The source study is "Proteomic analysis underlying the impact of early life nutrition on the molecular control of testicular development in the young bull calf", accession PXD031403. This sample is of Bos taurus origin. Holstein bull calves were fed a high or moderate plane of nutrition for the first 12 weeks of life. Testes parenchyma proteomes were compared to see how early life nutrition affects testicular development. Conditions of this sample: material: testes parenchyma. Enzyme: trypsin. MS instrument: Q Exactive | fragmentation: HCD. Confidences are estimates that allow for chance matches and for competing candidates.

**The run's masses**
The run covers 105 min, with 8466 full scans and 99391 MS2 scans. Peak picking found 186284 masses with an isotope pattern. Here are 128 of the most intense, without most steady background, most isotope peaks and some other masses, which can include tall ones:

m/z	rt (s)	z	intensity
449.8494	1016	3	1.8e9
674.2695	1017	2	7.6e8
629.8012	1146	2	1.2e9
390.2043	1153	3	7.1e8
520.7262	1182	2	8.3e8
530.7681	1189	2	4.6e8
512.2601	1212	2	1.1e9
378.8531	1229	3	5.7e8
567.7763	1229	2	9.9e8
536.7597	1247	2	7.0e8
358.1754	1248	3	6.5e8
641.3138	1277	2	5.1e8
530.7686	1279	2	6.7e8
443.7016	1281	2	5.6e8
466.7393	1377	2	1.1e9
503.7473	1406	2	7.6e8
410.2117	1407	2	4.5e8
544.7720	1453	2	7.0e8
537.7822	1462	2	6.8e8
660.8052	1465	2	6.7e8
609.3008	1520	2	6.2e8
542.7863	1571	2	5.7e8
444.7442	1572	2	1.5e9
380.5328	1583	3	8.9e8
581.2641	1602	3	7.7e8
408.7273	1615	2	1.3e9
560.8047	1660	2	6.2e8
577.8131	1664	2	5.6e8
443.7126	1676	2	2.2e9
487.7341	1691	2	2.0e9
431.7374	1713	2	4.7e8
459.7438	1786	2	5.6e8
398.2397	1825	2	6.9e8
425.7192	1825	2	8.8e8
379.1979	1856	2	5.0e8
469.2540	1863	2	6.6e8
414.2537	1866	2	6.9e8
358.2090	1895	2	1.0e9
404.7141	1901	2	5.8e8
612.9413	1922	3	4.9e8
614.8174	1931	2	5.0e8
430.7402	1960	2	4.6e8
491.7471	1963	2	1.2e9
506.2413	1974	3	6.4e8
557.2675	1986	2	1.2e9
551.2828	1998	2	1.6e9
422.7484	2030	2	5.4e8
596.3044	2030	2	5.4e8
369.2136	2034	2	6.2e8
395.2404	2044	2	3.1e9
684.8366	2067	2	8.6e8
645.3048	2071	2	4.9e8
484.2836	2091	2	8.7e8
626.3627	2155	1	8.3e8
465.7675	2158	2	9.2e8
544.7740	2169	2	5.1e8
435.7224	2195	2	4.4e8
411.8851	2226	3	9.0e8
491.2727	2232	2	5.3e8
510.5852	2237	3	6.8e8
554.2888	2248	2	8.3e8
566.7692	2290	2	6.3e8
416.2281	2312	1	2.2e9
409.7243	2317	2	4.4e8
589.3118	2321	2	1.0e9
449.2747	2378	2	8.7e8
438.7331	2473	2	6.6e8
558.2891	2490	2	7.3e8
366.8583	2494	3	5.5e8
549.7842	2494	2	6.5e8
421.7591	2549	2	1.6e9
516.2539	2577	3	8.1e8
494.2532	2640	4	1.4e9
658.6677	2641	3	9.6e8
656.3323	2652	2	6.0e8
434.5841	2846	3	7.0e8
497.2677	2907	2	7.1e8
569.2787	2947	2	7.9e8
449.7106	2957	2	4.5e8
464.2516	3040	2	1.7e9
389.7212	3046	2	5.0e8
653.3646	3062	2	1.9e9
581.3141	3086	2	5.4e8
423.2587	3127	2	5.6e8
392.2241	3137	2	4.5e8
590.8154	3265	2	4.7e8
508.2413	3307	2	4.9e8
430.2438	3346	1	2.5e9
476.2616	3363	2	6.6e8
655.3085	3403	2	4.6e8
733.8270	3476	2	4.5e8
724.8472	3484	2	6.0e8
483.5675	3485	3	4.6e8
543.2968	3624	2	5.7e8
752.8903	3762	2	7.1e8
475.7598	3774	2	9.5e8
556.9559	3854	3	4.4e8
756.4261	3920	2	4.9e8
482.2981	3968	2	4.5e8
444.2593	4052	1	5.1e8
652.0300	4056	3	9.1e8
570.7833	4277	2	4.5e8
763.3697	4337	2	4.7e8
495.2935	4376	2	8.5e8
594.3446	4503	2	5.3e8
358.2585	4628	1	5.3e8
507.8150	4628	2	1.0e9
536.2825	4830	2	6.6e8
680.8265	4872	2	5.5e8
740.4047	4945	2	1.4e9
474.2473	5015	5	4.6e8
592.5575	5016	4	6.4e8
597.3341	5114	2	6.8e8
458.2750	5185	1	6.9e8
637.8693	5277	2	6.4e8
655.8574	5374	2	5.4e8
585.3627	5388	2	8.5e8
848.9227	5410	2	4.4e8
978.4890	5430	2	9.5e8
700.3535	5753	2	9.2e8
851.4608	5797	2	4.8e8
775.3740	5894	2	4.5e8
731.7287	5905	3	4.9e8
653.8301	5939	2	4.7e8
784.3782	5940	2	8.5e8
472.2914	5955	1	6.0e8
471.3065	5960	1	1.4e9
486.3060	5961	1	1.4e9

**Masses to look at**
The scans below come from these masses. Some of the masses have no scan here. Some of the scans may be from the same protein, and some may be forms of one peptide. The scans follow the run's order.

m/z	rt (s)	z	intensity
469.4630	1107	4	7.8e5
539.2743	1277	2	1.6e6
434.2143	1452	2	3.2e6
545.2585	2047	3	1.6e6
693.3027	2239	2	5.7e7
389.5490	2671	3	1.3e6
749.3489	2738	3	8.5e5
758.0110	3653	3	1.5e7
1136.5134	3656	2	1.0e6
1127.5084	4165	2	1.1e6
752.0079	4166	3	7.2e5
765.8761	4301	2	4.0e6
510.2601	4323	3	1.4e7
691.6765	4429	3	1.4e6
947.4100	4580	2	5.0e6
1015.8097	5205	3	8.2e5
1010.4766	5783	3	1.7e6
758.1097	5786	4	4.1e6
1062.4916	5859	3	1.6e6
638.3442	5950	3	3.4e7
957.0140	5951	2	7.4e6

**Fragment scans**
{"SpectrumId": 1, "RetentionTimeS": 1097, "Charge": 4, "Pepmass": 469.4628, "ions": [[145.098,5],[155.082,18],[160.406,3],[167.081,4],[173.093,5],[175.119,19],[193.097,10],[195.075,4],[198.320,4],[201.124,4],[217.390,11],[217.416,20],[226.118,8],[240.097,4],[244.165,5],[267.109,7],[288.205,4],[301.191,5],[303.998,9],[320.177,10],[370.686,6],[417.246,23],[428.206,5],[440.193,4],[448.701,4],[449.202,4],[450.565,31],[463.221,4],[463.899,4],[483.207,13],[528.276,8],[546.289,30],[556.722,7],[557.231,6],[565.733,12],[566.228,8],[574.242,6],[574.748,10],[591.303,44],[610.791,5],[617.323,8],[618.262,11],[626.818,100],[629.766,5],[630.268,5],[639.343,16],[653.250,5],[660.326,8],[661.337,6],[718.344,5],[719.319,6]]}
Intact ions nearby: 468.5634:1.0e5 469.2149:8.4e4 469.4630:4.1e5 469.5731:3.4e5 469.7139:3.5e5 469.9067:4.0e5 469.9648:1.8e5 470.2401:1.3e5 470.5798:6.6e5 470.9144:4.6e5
Fragment matches: 175.12 y_1; 267.11 b_2; 417.25 y_3; 448.70 b_7++; 449.20 b_7++ iso1; 483.21 b_8-H2O++; 528.28 y_4-H2O; 546.29 y_4; 556.72 b_9-H2O++; 565.73 b_9++; 617.32 y_5; 629.77 b_10++; 630.27 b_10++ iso1
Putative peptide: EHSEREQSM(ox)QAELER, probability 0.99
From: Scaffold attachment factor B (SAFB, A0AAF6DM79)

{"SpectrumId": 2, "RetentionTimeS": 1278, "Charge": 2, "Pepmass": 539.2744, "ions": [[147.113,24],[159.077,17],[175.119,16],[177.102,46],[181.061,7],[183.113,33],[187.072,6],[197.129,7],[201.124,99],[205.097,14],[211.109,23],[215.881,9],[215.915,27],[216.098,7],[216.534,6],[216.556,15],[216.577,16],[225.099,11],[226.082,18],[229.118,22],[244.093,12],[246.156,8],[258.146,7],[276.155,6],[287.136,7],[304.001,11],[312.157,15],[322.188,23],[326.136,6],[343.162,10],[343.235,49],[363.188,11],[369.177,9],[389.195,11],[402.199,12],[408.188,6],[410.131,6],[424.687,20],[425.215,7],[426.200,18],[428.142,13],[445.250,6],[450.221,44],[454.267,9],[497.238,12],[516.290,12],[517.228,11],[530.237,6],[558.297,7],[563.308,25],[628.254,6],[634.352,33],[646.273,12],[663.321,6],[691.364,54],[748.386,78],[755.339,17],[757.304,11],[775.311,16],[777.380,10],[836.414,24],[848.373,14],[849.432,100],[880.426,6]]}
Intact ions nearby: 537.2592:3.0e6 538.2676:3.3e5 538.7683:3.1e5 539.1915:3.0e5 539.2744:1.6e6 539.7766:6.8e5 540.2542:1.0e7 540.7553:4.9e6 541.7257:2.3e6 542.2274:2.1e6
Fragment matches: 147.11 y_1; 159.08 TG internal; 201.12 a_2; 211.11 b_2-H2O; 216.10 TGG internal; 229.12 b_2; 258.15 y_2-H2O; 276.16 y_2; 287.14 TGGA internal; 312.16 b_3-H2O; 363.19 y_3; 369.18 b_4-H2O; 425.22 y_9++; 426.20 b_5-H2O; 450.22 y_4; 497.24 b_6-H2O; 563.31 y_5; 691.36 y_7; 748.39 y_8; 849.43 y_9
Putative peptide: EVTGGAISSEK, probability 0.99
From: Conserved oligomeric Golgi complex subunit 2 (COG2, F1MQ89)

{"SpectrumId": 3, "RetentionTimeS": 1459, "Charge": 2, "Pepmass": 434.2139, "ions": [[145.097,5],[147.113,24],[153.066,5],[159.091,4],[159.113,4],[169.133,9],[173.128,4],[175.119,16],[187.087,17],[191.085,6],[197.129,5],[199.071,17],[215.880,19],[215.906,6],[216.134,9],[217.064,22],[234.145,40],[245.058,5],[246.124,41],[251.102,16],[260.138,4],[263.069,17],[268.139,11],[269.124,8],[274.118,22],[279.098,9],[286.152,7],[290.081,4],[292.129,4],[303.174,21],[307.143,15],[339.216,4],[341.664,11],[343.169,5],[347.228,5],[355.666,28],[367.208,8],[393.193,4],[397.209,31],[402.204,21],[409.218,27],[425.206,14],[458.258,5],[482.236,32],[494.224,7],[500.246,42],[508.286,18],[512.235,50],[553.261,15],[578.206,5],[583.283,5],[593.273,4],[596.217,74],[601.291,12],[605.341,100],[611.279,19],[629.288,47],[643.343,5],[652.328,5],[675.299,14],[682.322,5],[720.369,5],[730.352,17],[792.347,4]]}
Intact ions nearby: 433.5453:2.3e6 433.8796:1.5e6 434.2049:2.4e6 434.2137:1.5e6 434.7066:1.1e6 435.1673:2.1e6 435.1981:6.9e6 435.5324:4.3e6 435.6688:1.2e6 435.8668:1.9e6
Fragment matches: 147.11 y_1; 199.07 b_2-NH3; 425.21 precursor-H2O++; 553.26 y_5; 652.33 y_6
Putative peptide: QSVGSFDK, probability 0.90
From: a variant or close relative of Scaffold attachment factor B (SAFB, A0AAF6DM79)

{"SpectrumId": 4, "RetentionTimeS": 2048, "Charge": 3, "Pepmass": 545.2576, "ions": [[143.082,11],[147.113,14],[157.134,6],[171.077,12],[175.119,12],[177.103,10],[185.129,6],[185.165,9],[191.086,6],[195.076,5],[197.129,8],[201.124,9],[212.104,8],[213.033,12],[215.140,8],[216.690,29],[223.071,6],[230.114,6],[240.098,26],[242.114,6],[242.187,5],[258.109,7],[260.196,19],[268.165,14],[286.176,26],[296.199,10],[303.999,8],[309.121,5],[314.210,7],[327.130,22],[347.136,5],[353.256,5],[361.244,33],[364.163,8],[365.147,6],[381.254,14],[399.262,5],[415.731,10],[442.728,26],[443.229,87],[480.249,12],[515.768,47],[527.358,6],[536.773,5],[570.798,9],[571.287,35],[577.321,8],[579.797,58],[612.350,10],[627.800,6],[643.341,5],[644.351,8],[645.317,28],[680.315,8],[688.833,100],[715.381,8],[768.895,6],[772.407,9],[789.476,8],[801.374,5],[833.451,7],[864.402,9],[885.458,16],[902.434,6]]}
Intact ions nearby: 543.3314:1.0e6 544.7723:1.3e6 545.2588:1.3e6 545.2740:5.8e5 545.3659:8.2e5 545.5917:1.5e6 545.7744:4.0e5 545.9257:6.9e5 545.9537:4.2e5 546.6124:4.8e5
Fragment matches: 175.12 y_1; 230.11 a_2; 240.10 b_2-H2O; 258.11 b_2; 327.13 b_3-H2O; 347.14 QSM internal; 415.73 y_6++; 480.25 y_7++; 515.77 y_8++; 579.80 y_9++; 645.32 y_10++; 680.32 y_11-NH3++; 688.83 y_11++
Putative peptide: EQSMQAELERQER, probability 0.99
From: Scaffold attachment factor B (SAFB, A0AAF6DM79)

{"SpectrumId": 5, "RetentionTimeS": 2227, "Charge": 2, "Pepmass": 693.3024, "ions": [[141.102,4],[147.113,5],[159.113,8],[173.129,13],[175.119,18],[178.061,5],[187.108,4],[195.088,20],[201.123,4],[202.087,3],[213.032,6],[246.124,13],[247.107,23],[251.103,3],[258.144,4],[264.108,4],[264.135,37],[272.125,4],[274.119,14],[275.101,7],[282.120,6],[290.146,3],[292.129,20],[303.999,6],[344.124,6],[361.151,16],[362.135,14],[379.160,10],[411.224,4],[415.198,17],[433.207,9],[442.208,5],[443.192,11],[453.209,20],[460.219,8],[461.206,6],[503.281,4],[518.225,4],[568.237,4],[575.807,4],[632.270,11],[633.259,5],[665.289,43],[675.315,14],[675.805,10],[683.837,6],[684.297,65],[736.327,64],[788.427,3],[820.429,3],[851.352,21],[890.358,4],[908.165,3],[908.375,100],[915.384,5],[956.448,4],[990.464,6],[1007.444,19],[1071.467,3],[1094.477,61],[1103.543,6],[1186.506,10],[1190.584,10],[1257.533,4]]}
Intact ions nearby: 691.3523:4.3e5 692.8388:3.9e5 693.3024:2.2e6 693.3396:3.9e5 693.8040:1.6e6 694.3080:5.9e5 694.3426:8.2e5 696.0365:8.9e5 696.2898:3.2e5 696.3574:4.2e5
Fragment matches: 159.11 SV-CO internal; 175.12 y_1; 187.11 SV internal; 251.10 YS internal; 264.14 a_2; 272.13 VGD internal; 274.12 b_2-H2O; 275.10 b_2-NH3; 290.15 y_2; 292.13 b_2; 361.15 b_3-H2O; 362.14 b_3-NH3; 379.16 b_3; 453.21 y_3; 460.22 b_4-H2O; 461.21 b_4-NH3; 518.23 b_5-NH3; 568.24 y_4; 632.27 b_6-H2O; 665.29 y_5; 684.30 precursor-H2O++; 736.33 y_6; 851.35 y_7; 890.36 y_8-H2O; 908.38 y_8; 915.38 b_9-H2O; 1007.44 y_9; 1094.48 y_10; 1257.53 y_11
Putative peptide: QYSVGDAPDYDR, probability 0.99
From: Glutathione S-transferase Mu 1 (GSTM1, Q9N0V4)

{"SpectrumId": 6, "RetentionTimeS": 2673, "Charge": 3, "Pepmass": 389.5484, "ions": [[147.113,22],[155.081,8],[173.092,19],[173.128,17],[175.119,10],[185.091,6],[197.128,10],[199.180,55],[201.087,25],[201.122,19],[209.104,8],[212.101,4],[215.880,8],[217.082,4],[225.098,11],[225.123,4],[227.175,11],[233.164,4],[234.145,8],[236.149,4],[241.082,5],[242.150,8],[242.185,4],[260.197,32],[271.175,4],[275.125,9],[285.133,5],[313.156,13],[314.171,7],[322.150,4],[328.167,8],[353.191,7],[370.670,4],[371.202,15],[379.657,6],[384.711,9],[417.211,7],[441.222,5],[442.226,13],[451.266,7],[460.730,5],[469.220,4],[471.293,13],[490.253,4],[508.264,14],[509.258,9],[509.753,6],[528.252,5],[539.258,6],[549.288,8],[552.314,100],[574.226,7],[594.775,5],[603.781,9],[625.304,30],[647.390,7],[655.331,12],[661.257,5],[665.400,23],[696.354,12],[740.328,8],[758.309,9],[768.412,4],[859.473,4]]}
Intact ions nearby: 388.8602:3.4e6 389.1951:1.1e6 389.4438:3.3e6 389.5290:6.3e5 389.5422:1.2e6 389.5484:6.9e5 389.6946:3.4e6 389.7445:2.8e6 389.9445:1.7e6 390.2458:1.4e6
Fragment matches: 147.11 y_1; 236.15 y_4++; 242.19 y_2-H2O; 260.20 y_2; 471.29 y_4; 490.25 y_8-NH3++; 696.35 b_6; 859.47 y_7
Putative peptide: VAHWTTPNLK, probability 0.90
From: Interleukin-15 receptor subunit alpha (IL15RA, A0AAA9T5E2)

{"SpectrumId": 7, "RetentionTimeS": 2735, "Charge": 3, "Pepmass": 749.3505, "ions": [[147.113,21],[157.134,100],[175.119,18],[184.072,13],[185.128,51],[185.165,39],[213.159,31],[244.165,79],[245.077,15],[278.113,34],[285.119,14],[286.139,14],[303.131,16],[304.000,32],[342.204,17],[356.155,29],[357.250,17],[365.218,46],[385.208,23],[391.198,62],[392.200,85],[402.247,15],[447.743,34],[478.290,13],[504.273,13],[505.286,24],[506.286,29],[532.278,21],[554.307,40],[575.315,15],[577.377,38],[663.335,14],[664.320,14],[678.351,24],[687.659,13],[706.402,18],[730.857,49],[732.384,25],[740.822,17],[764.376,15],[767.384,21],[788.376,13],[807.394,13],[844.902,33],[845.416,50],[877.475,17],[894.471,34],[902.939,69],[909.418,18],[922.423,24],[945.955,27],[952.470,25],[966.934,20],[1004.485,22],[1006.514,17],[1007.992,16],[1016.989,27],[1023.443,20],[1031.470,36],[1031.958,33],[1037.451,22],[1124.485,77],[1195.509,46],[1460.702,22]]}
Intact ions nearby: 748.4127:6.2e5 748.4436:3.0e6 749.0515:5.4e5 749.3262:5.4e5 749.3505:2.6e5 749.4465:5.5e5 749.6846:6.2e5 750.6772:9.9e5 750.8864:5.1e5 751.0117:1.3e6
Fragment matches: 147.11 y_1; 157.13 a_2; 185.13 b_2; 663.34 y_6; 730.86 y_13++; 764.38 y_7; 807.39 y_15-H2O++; 844.90 y_16++; 877.48 y_8; 909.42 y_17++; 966.93 y_18++; 1006.51 y_9; 1031.47 y_19++; 1460.70 y_13
Putative peptide: AIEDEGGNPDEIEITSEGN(deam)KK, probability 0.70
From: Scaffold attachment factor B (SAFB, A0AAF6DM79), if the peptide is right

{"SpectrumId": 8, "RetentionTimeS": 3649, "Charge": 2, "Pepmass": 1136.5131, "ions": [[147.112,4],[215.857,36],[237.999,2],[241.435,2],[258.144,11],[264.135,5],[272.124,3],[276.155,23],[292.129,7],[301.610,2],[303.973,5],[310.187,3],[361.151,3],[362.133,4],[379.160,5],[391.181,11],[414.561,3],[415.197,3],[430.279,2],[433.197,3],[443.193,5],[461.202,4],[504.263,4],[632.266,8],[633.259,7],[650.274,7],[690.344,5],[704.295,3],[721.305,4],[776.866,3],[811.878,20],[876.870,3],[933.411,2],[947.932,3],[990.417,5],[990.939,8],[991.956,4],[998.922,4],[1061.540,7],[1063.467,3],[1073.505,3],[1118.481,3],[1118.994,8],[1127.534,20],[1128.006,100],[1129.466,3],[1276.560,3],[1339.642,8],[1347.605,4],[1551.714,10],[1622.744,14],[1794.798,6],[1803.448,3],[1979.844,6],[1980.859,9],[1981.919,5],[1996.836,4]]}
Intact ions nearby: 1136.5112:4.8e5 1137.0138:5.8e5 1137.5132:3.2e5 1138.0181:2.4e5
Relative to scan 5, the neutral mass is about 886.42 Da heavier. The peaks in common include scan 5's b_2 and b_3. Moved by the same mass: scan 5's y_1 to 1061.54 (y_8 here), y_3 to 1339.64 (y_10 here), y_5 to 1551.71 (y_12 here), y_6 to 1622.74 (y_13 here), y_8 to 1794.80 (y_15 here).
Fragment matches: 147.11 y_1; 258.14 y_2-H2O; 264.14 a_2; 272.12 VGD internal; 276.16 y_2; 292.13 b_2; 361.15 b_3-H2O; 362.13 b_3-NH3; 379.16 b_3; 391.18 y_3; 415.20 WLD internal; 461.20 b_4-NH3; 504.26 y_4; 632.27 b_6-H2O; 633.26 b_6-NH3; 650.27 b_6; 690.34 y_5; 704.30 b_7-NH3; 721.31 b_7; 811.88 y_13++; 933.41 b_9; 990.42 b_17-NH3++; 990.94 y_17++; 998.92 b_17++; 1061.54 y_8; 1063.47 b_18++; 1128.01 precursor-NH3++; 1339.64 y_10; 1551.71 y_12; 1622.74 y_13; 1794.80 y_15; 1979.84 b_17-NH3; 1980.86 y_17; 1996.84 b_17
Putative peptide: QYSVGDAPDYDRSQWLDEK, probability 0.99
From: Glutathione S-transferase Mu 1 (GSTM1, Q9N0V4) (or a close relative)

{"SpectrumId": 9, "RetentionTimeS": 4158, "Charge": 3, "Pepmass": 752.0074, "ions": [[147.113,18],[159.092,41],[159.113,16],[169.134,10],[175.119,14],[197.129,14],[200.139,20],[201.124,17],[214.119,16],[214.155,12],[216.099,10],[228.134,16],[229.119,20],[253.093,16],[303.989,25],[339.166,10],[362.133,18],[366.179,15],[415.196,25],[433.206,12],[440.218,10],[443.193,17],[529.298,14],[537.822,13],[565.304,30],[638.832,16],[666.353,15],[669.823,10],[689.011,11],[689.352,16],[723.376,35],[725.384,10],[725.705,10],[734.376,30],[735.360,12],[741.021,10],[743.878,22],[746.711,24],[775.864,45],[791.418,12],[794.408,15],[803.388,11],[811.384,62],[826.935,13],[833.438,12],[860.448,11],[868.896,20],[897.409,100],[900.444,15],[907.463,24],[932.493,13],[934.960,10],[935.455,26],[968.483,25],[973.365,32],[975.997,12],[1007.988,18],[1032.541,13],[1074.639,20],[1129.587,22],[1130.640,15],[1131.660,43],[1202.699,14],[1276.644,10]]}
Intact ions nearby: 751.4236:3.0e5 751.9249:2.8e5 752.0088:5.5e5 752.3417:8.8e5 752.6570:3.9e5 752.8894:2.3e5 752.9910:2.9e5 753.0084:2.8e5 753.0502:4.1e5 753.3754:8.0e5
Fragment matches: 147.11 y_1; 159.09 imm. W; 362.13 b_3; 443.19 b_4-H2O; 669.82 y_10++; 689.35 y_5; 775.86 y_12++; 811.38 y_13++; 868.90 y_14++; 897.41 y_15++
Putative peptide: (pyro)-QYSVGDAPDYDRSQWLNEK, probability 0.90
From: Glutathione S-transferase Mu 1 (GSTM1, Q9N0V4)

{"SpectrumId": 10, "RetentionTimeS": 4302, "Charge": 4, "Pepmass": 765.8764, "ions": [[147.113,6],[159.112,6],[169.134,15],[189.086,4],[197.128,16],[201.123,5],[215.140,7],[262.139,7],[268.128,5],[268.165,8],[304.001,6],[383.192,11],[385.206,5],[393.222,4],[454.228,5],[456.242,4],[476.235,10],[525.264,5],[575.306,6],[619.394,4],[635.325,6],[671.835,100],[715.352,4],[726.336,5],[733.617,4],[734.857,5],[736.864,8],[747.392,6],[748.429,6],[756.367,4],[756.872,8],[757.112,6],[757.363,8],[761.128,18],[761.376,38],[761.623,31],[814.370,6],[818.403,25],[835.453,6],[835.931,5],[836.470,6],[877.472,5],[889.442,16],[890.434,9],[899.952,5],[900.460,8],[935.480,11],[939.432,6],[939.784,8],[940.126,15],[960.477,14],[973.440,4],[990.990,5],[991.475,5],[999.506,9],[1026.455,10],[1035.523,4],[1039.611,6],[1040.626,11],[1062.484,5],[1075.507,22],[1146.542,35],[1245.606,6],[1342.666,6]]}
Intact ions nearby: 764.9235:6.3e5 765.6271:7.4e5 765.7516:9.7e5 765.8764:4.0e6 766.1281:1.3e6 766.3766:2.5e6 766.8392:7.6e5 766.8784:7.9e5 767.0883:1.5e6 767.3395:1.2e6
Fragment matches: 215.14 a_2; 393.22 y_3; 619.39 y_5; 748.43 y_6; 761.13 precursor-H2O++++; 761.38 precursor-NH3++++; 761.62 precursor-NH3++++ iso1; 814.37 b_20+++; 835.45 y_13++; 877.47 y_7; 899.95 y_14++; 900.46 y_14++ iso1; 935.48 y_15++; 939.78 y_23+++; 940.13 y_23+++ iso1; 973.44 b_8-H2O; 990.99 y_16-NH3++; 999.51 y_16++; 1062.48 b_9
Putative peptide: ELGDREQYAQAELERQEHEELLFAR as its M+1 isotope, probability 0.90
From: a variant or close relative of Scaffold attachment factor B (SAFB, A0AAF6DM79)

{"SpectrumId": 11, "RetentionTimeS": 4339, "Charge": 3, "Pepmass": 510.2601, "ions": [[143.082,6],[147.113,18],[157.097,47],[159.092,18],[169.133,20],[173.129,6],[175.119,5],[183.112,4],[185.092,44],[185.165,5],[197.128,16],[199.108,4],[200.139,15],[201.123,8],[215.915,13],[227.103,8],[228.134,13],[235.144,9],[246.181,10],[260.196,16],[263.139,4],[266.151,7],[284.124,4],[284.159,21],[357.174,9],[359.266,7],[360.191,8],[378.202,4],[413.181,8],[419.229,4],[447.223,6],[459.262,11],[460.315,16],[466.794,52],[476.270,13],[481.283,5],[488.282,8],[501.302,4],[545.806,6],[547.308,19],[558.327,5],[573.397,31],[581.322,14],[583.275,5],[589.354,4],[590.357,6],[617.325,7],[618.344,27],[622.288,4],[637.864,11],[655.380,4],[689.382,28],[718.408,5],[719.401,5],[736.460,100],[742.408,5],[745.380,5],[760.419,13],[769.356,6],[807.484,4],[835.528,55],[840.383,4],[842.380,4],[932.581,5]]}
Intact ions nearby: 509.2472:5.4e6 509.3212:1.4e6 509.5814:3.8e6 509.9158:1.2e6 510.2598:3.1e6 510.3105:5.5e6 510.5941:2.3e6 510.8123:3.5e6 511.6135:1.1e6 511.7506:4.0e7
Fragment matches: 147.11 y_1; 159.09 imm. W; 200.14 a_2; 228.13 b_2; 246.18 y_2; 357.17 b_3; 413.18 PEW internal; 476.27 y_4; 547.31 y_5; 583.28 b_5; 618.34 y_6; 689.38 y_7; 742.41 y_8-H2O; 760.42 y_8; 769.36 b_6; 840.38 b_7
Putative peptide: NLEPEWAAAATEVK, probability 0.99
From: Protein disulfide-isomerase A6 (PDIA6, A6QNL5)
Another precursor seems to contribute: VGGHAAEYGAEALER (3+, m/z 510.58): 157.10 b_2; 175.12 y_1; 488.28 y_4; 617.33 y_5; 745.38 y_7; 842.38 b_9

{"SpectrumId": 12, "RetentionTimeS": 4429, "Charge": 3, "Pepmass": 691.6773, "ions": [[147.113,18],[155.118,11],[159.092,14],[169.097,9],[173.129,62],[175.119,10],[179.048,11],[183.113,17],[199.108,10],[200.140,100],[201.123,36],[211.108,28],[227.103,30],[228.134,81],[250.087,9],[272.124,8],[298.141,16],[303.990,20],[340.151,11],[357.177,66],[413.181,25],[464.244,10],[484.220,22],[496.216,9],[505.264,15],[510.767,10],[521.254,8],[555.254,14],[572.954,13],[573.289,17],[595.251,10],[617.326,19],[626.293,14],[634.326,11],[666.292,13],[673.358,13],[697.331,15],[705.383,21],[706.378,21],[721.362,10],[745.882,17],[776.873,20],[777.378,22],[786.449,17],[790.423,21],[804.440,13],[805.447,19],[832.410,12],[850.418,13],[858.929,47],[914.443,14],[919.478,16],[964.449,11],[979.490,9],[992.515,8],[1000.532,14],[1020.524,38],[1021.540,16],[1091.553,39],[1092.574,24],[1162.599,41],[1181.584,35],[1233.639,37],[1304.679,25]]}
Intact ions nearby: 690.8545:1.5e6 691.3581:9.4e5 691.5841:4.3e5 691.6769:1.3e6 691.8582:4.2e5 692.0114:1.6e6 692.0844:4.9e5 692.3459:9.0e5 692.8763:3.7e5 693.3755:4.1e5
Relative to scan 11, this peptide measures about 544.25 Da heavier. Shared peaks include scan 11's b_2, b_3 and y_1. Shifted by that mass: scan 11's y_2 to 790.42 (y_6 here), y_4 to 1020.52 (y_8 here), y_5 to 1091.55 (y_9 here), y_6 to 1162.60 (y_10 here), y_7 to 1233.64 (y_11 here).
Fragment matches: 147.11 y_1; 159.09 imm. W; 199.11 EP-CO internal; 200.14 a_2; 211.11 b_2-NH3; 227.10 EP internal; 228.13 b_2; 340.15 b_3-NH3; 357.18 b_3; 413.18 PEW internal; 484.22 PEWA internal; 505.26 y_4; 510.77 y_8++; 555.25 PEWAA internal; 572.95 y_15+++; 573.29 y_10-NH3++; 617.33 y_11++; 626.29 PEWAAA internal; 673.36 y_5-H2O; 745.88 y_13++; 790.42 y_6; 850.42 y_15-NH3++; 858.93 y_15++; 914.44 y_16-H2O++; 919.48 y_7; 964.45 b_9-H2O; 1020.52 y_8; 1091.55 y_9; 1162.60 y_10; 1233.64 y_11; 1304.68 y_12
Putative peptide: NLEPEWAAAATEVK(cm)EQTK, probability 0.75
From: Protein disulfide-isomerase A6 (PDIA6, A6QNL5), if the peptide is right

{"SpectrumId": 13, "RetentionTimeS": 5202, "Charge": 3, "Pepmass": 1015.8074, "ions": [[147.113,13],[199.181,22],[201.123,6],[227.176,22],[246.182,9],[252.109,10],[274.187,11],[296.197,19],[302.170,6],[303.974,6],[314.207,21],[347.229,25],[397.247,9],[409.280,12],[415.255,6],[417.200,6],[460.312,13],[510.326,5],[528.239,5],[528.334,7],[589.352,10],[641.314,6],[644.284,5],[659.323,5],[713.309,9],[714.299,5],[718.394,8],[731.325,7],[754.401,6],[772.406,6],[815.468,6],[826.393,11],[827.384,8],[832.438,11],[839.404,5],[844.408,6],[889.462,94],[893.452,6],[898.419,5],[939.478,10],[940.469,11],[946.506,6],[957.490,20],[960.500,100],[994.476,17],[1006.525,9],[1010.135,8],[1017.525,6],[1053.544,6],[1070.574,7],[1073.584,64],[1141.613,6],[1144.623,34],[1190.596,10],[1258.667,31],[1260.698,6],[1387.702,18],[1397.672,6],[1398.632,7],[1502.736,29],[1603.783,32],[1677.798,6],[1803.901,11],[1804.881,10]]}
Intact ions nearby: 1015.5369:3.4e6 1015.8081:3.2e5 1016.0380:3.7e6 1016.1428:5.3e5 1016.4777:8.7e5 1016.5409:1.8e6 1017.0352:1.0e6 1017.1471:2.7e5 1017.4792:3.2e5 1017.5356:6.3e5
Fragment matches: 252.11 b_2; 274.19 y_2; 844.41 y_7-NH3; 994.48 precursor-CH4SO+++; 1010.14 precursor-NH3+++; 1397.67 y_23++
Putative peptide: HNLC(cam)GETEEEM(ox)IRVDILENQVMDVR, probability 0.30; alternatively HNLC(cam)GETEEEMIRVDILENQVM(ox)DVR, probability 0.30
These differ only in where the modification sits.
From: Glutathione S-transferase Mu 1 (GSTM1, Q9N0V4), if the peptide is right
Another precursor seems to contribute: LISLTDENALAGNEELTVK (2+, m/z 1015.54): 147.11 y_1; 227.18 b_2; 246.18 y_2; 314.21 b_3; 347.23 y_3; 460.31 y_4; 589.35 y_5; 718.39 y_6; 772.41 b_7; 832.44 y_7; 889.46 y_8; 957.49 b_9; 960.50 y_9; 1070.57 b_10; 1073.58 y_10; 1141.61 b_11; 1144.62 y_11; 1258.67 y_12; 1387.70 y_13; 1502.74 y_14; 1603.78 y_15; 1803.90 y_17

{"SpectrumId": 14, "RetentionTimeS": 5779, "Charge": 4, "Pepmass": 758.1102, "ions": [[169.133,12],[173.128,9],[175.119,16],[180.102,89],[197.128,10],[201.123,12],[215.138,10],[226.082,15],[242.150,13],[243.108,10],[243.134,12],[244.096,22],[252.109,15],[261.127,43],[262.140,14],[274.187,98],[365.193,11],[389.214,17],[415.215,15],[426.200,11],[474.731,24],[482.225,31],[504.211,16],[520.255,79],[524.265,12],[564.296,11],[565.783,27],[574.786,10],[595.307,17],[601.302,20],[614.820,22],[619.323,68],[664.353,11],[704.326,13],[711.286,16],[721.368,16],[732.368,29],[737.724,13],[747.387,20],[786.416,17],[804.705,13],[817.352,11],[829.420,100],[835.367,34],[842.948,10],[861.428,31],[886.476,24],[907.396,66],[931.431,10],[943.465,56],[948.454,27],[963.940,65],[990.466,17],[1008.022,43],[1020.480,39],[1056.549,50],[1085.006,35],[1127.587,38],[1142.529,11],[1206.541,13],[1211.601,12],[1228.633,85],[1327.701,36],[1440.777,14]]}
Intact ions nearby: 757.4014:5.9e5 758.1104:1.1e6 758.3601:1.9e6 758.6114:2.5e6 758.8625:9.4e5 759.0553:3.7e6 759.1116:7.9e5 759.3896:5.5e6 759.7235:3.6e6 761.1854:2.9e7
Fragment matches: 175.12 y_1; 252.11 b_2; 274.19 y_2; 365.19 b_3; 389.21 y_3; 520.26 y_4; 619.32 y_5; 711.29 b_6; 747.39 y_6; 861.43 y_7; 907.40 b_15++; 963.94 b_16++; 990.47 y_8; 1020.48 b_17++; 1085.01 b_18++
Putative peptide: HNLC(cam)GETEEEMIRVDILENQVMDVR, probability 0.99
From: Glutathione S-transferase Mu 1 (GSTM1, Q9N0V4)

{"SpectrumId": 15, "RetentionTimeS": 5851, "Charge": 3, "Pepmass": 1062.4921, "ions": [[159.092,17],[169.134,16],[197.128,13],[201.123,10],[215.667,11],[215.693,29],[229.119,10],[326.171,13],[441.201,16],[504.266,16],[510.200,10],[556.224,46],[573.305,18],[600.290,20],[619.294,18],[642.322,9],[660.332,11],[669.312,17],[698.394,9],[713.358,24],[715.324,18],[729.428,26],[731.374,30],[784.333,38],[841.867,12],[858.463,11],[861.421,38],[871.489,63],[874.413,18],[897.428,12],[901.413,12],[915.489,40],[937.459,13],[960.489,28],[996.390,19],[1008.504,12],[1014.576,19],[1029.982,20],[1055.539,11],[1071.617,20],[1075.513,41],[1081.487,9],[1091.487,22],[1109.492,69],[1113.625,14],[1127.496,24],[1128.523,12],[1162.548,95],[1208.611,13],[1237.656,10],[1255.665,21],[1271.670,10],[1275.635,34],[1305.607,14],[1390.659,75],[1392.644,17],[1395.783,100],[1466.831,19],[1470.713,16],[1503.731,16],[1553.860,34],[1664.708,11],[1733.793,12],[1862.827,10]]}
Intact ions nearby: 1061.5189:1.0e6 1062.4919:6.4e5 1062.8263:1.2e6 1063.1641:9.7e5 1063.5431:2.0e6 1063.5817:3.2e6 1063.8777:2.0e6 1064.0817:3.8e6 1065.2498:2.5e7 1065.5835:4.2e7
Fragment matches: 159.09 imm. W; 326.17 PVE internal; 441.20 PVED internal; 504.27 y_4; 510.20 b_4-H2O; 556.22 PVEDD internal; 619.29 y_5; 669.31 PVEDDI internal; 841.87 b_15++; 861.42 y_7; 960.49 y_8; 1029.98 y_18++; 1075.51 y_9; 1109.49 b_10-H2O; 1127.50 b_10; 1162.55 y_10; 1275.64 y_11; 1305.61 b_12-H2O; 1390.66 y_12; 1503.73 y_13; 1664.71 b_15-H2O; 1733.79 y_15; 1862.83 y_16
Putative peptide: EPWDGKDGELPVEDDIDLSDVELDDLEK, probability 0.90
From: Protein disulfide-isomerase A6 (PDIA6, A6QNL5)

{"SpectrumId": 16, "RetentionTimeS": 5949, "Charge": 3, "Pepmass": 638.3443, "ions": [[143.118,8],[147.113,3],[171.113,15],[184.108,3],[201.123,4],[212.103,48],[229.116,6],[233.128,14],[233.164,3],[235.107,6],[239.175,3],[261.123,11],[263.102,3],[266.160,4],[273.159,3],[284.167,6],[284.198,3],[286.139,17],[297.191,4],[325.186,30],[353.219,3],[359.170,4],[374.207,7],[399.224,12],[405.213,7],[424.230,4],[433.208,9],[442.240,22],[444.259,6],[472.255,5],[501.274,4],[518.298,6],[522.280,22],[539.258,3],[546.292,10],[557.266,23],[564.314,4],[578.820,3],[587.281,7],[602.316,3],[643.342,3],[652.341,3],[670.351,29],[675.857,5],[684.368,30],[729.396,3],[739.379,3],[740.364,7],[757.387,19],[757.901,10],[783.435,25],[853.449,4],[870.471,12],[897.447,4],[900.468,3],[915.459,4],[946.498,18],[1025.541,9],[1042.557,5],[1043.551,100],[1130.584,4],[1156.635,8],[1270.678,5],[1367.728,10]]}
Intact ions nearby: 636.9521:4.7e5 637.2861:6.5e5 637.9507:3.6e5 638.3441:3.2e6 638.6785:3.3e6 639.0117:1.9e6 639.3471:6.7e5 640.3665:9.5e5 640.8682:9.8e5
Fragment matches: 143.12 a_2; 147.11 y_1; 171.11 b_2; 184.11 y_3-H2O++; 201.12 LD-CO internal; 212.10 PN internal; 229.12 LD internal; 233.13 PY-CO internal; 235.11 DF-CO internal; 261.12 PY internal; 263.10 DF internal; 266.16 y_2-H2O; 284.20 b_3; 286.14 GLD internal; 325.19 PNL internal; 359.17 FPN internal; 374.21 LPY internal; 399.22 b_4; 424.23 y_4-H2O; 433.21 GLDF internal; 442.24 y_4; 472.26 FPNL internal; 518.30 a_5; 522.28 y_9++; 539.26 y_5-H2O; 546.29 b_5; 557.27 y_5; 578.82 y_10++; 602.32 PYLID internal; 643.34 b_6; 652.34 y_6-H2O; 670.35 y_6; 675.86 y_12-NH3++; 684.37 y_12++; 729.40 a_7; 739.38 b_7-H2O; 740.36 b_7-NH3; 757.39 b_7; 757.90 y_13++; 783.44 y_7; 853.45 b_8-NH3; 870.47 b_8; 900.47 y_16++; 946.50 y_8; 1025.54 y_9-H2O; 1043.55 y_9; 1130.58 b_10; 1156.64 y_10; 1270.68 y_11; 1367.73 y_12
Putative peptide: LGLDFPNLPYLIDGTHK, probability 0.99
From: Glutathione S-transferase Mu 1 (GSTM1, Q9N0V4)

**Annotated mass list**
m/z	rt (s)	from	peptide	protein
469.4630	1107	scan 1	EHSEREQSM(ox)QAELER	SAFB
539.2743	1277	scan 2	EVTGGAISSEK	COG2
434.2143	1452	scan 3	QSVGSFDK	a variant or close relative of SAFB
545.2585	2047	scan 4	EQSMQAELERQER	SAFB
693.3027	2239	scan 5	QYSVGDAPDYDR	GSTM1
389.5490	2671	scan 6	VAHWTTPNLK	IL15RA
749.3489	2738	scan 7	AIEDEGGNPDEIEITSEGN(deam)KK (uncertain)	SAFB, if the peptide is right
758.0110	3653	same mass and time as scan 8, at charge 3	QYSVGDAPDYDRSQWLDEK	GSTM1 (or a close relative)
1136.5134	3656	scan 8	QYSVGDAPDYDRSQWLDEK	GSTM1 (or a close relative)
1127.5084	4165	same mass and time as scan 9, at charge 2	(pyro)-QYSVGDAPDYDRSQWLNEK	GSTM1
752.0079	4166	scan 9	(pyro)-QYSVGDAPDYDRSQWLNEK	GSTM1
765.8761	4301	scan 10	ELGDREQYAQAELERQEHEELLFAR as its M+1 isotope	a variant or close relative of SAFB
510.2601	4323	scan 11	NLEPEWAAAATEVK	PDIA6
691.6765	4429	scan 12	NLEPEWAAAATEVK(cm)EQTK (uncertain)	PDIA6, if the peptide is right
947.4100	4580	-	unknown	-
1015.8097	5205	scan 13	HNLC(cam)GETEEEM(ox)IRVDILENQVMDVR (only a guess)	GSTM1, if the peptide is right
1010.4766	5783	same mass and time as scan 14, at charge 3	HNLC(cam)GETEEEMIRVDILENQVMDVR	GSTM1
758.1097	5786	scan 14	HNLC(cam)GETEEEMIRVDILENQVMDVR	GSTM1
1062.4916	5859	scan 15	EPWDGKDGELPVEDDIDLSDVELDDLEK	PDIA6
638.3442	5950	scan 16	LGLDFPNLPYLIDGTHK	GSTM1
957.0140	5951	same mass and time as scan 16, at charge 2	LGLDFPNLPYLIDGTHK	GSTM1

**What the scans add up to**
- Scans 1, 3, 4 and 10: 4 peptides of Scaffold attachment factor B (SAFB, A0AAF6DM79) or of its close relatives. Scan 7 may belong here too.
- Scans 5, 8, 9, 14 and 16: 5 peptides of Glutathione S-transferase Mu 1 (GSTM1, Q9N0V4). These scans cover residues 32-50, 53-69 and 84-108 of its 218 residues. 1 of the peptides could also come from a close relative. Scan 13 may belong here too.
- Scans 11 and 15: 2 peptides of Protein disulfide-isomerase A6 (PDIA6, A6QNL5). These scans cover residues 208-221 and 423-450 of its 453 residues. Scan 12 may belong here too.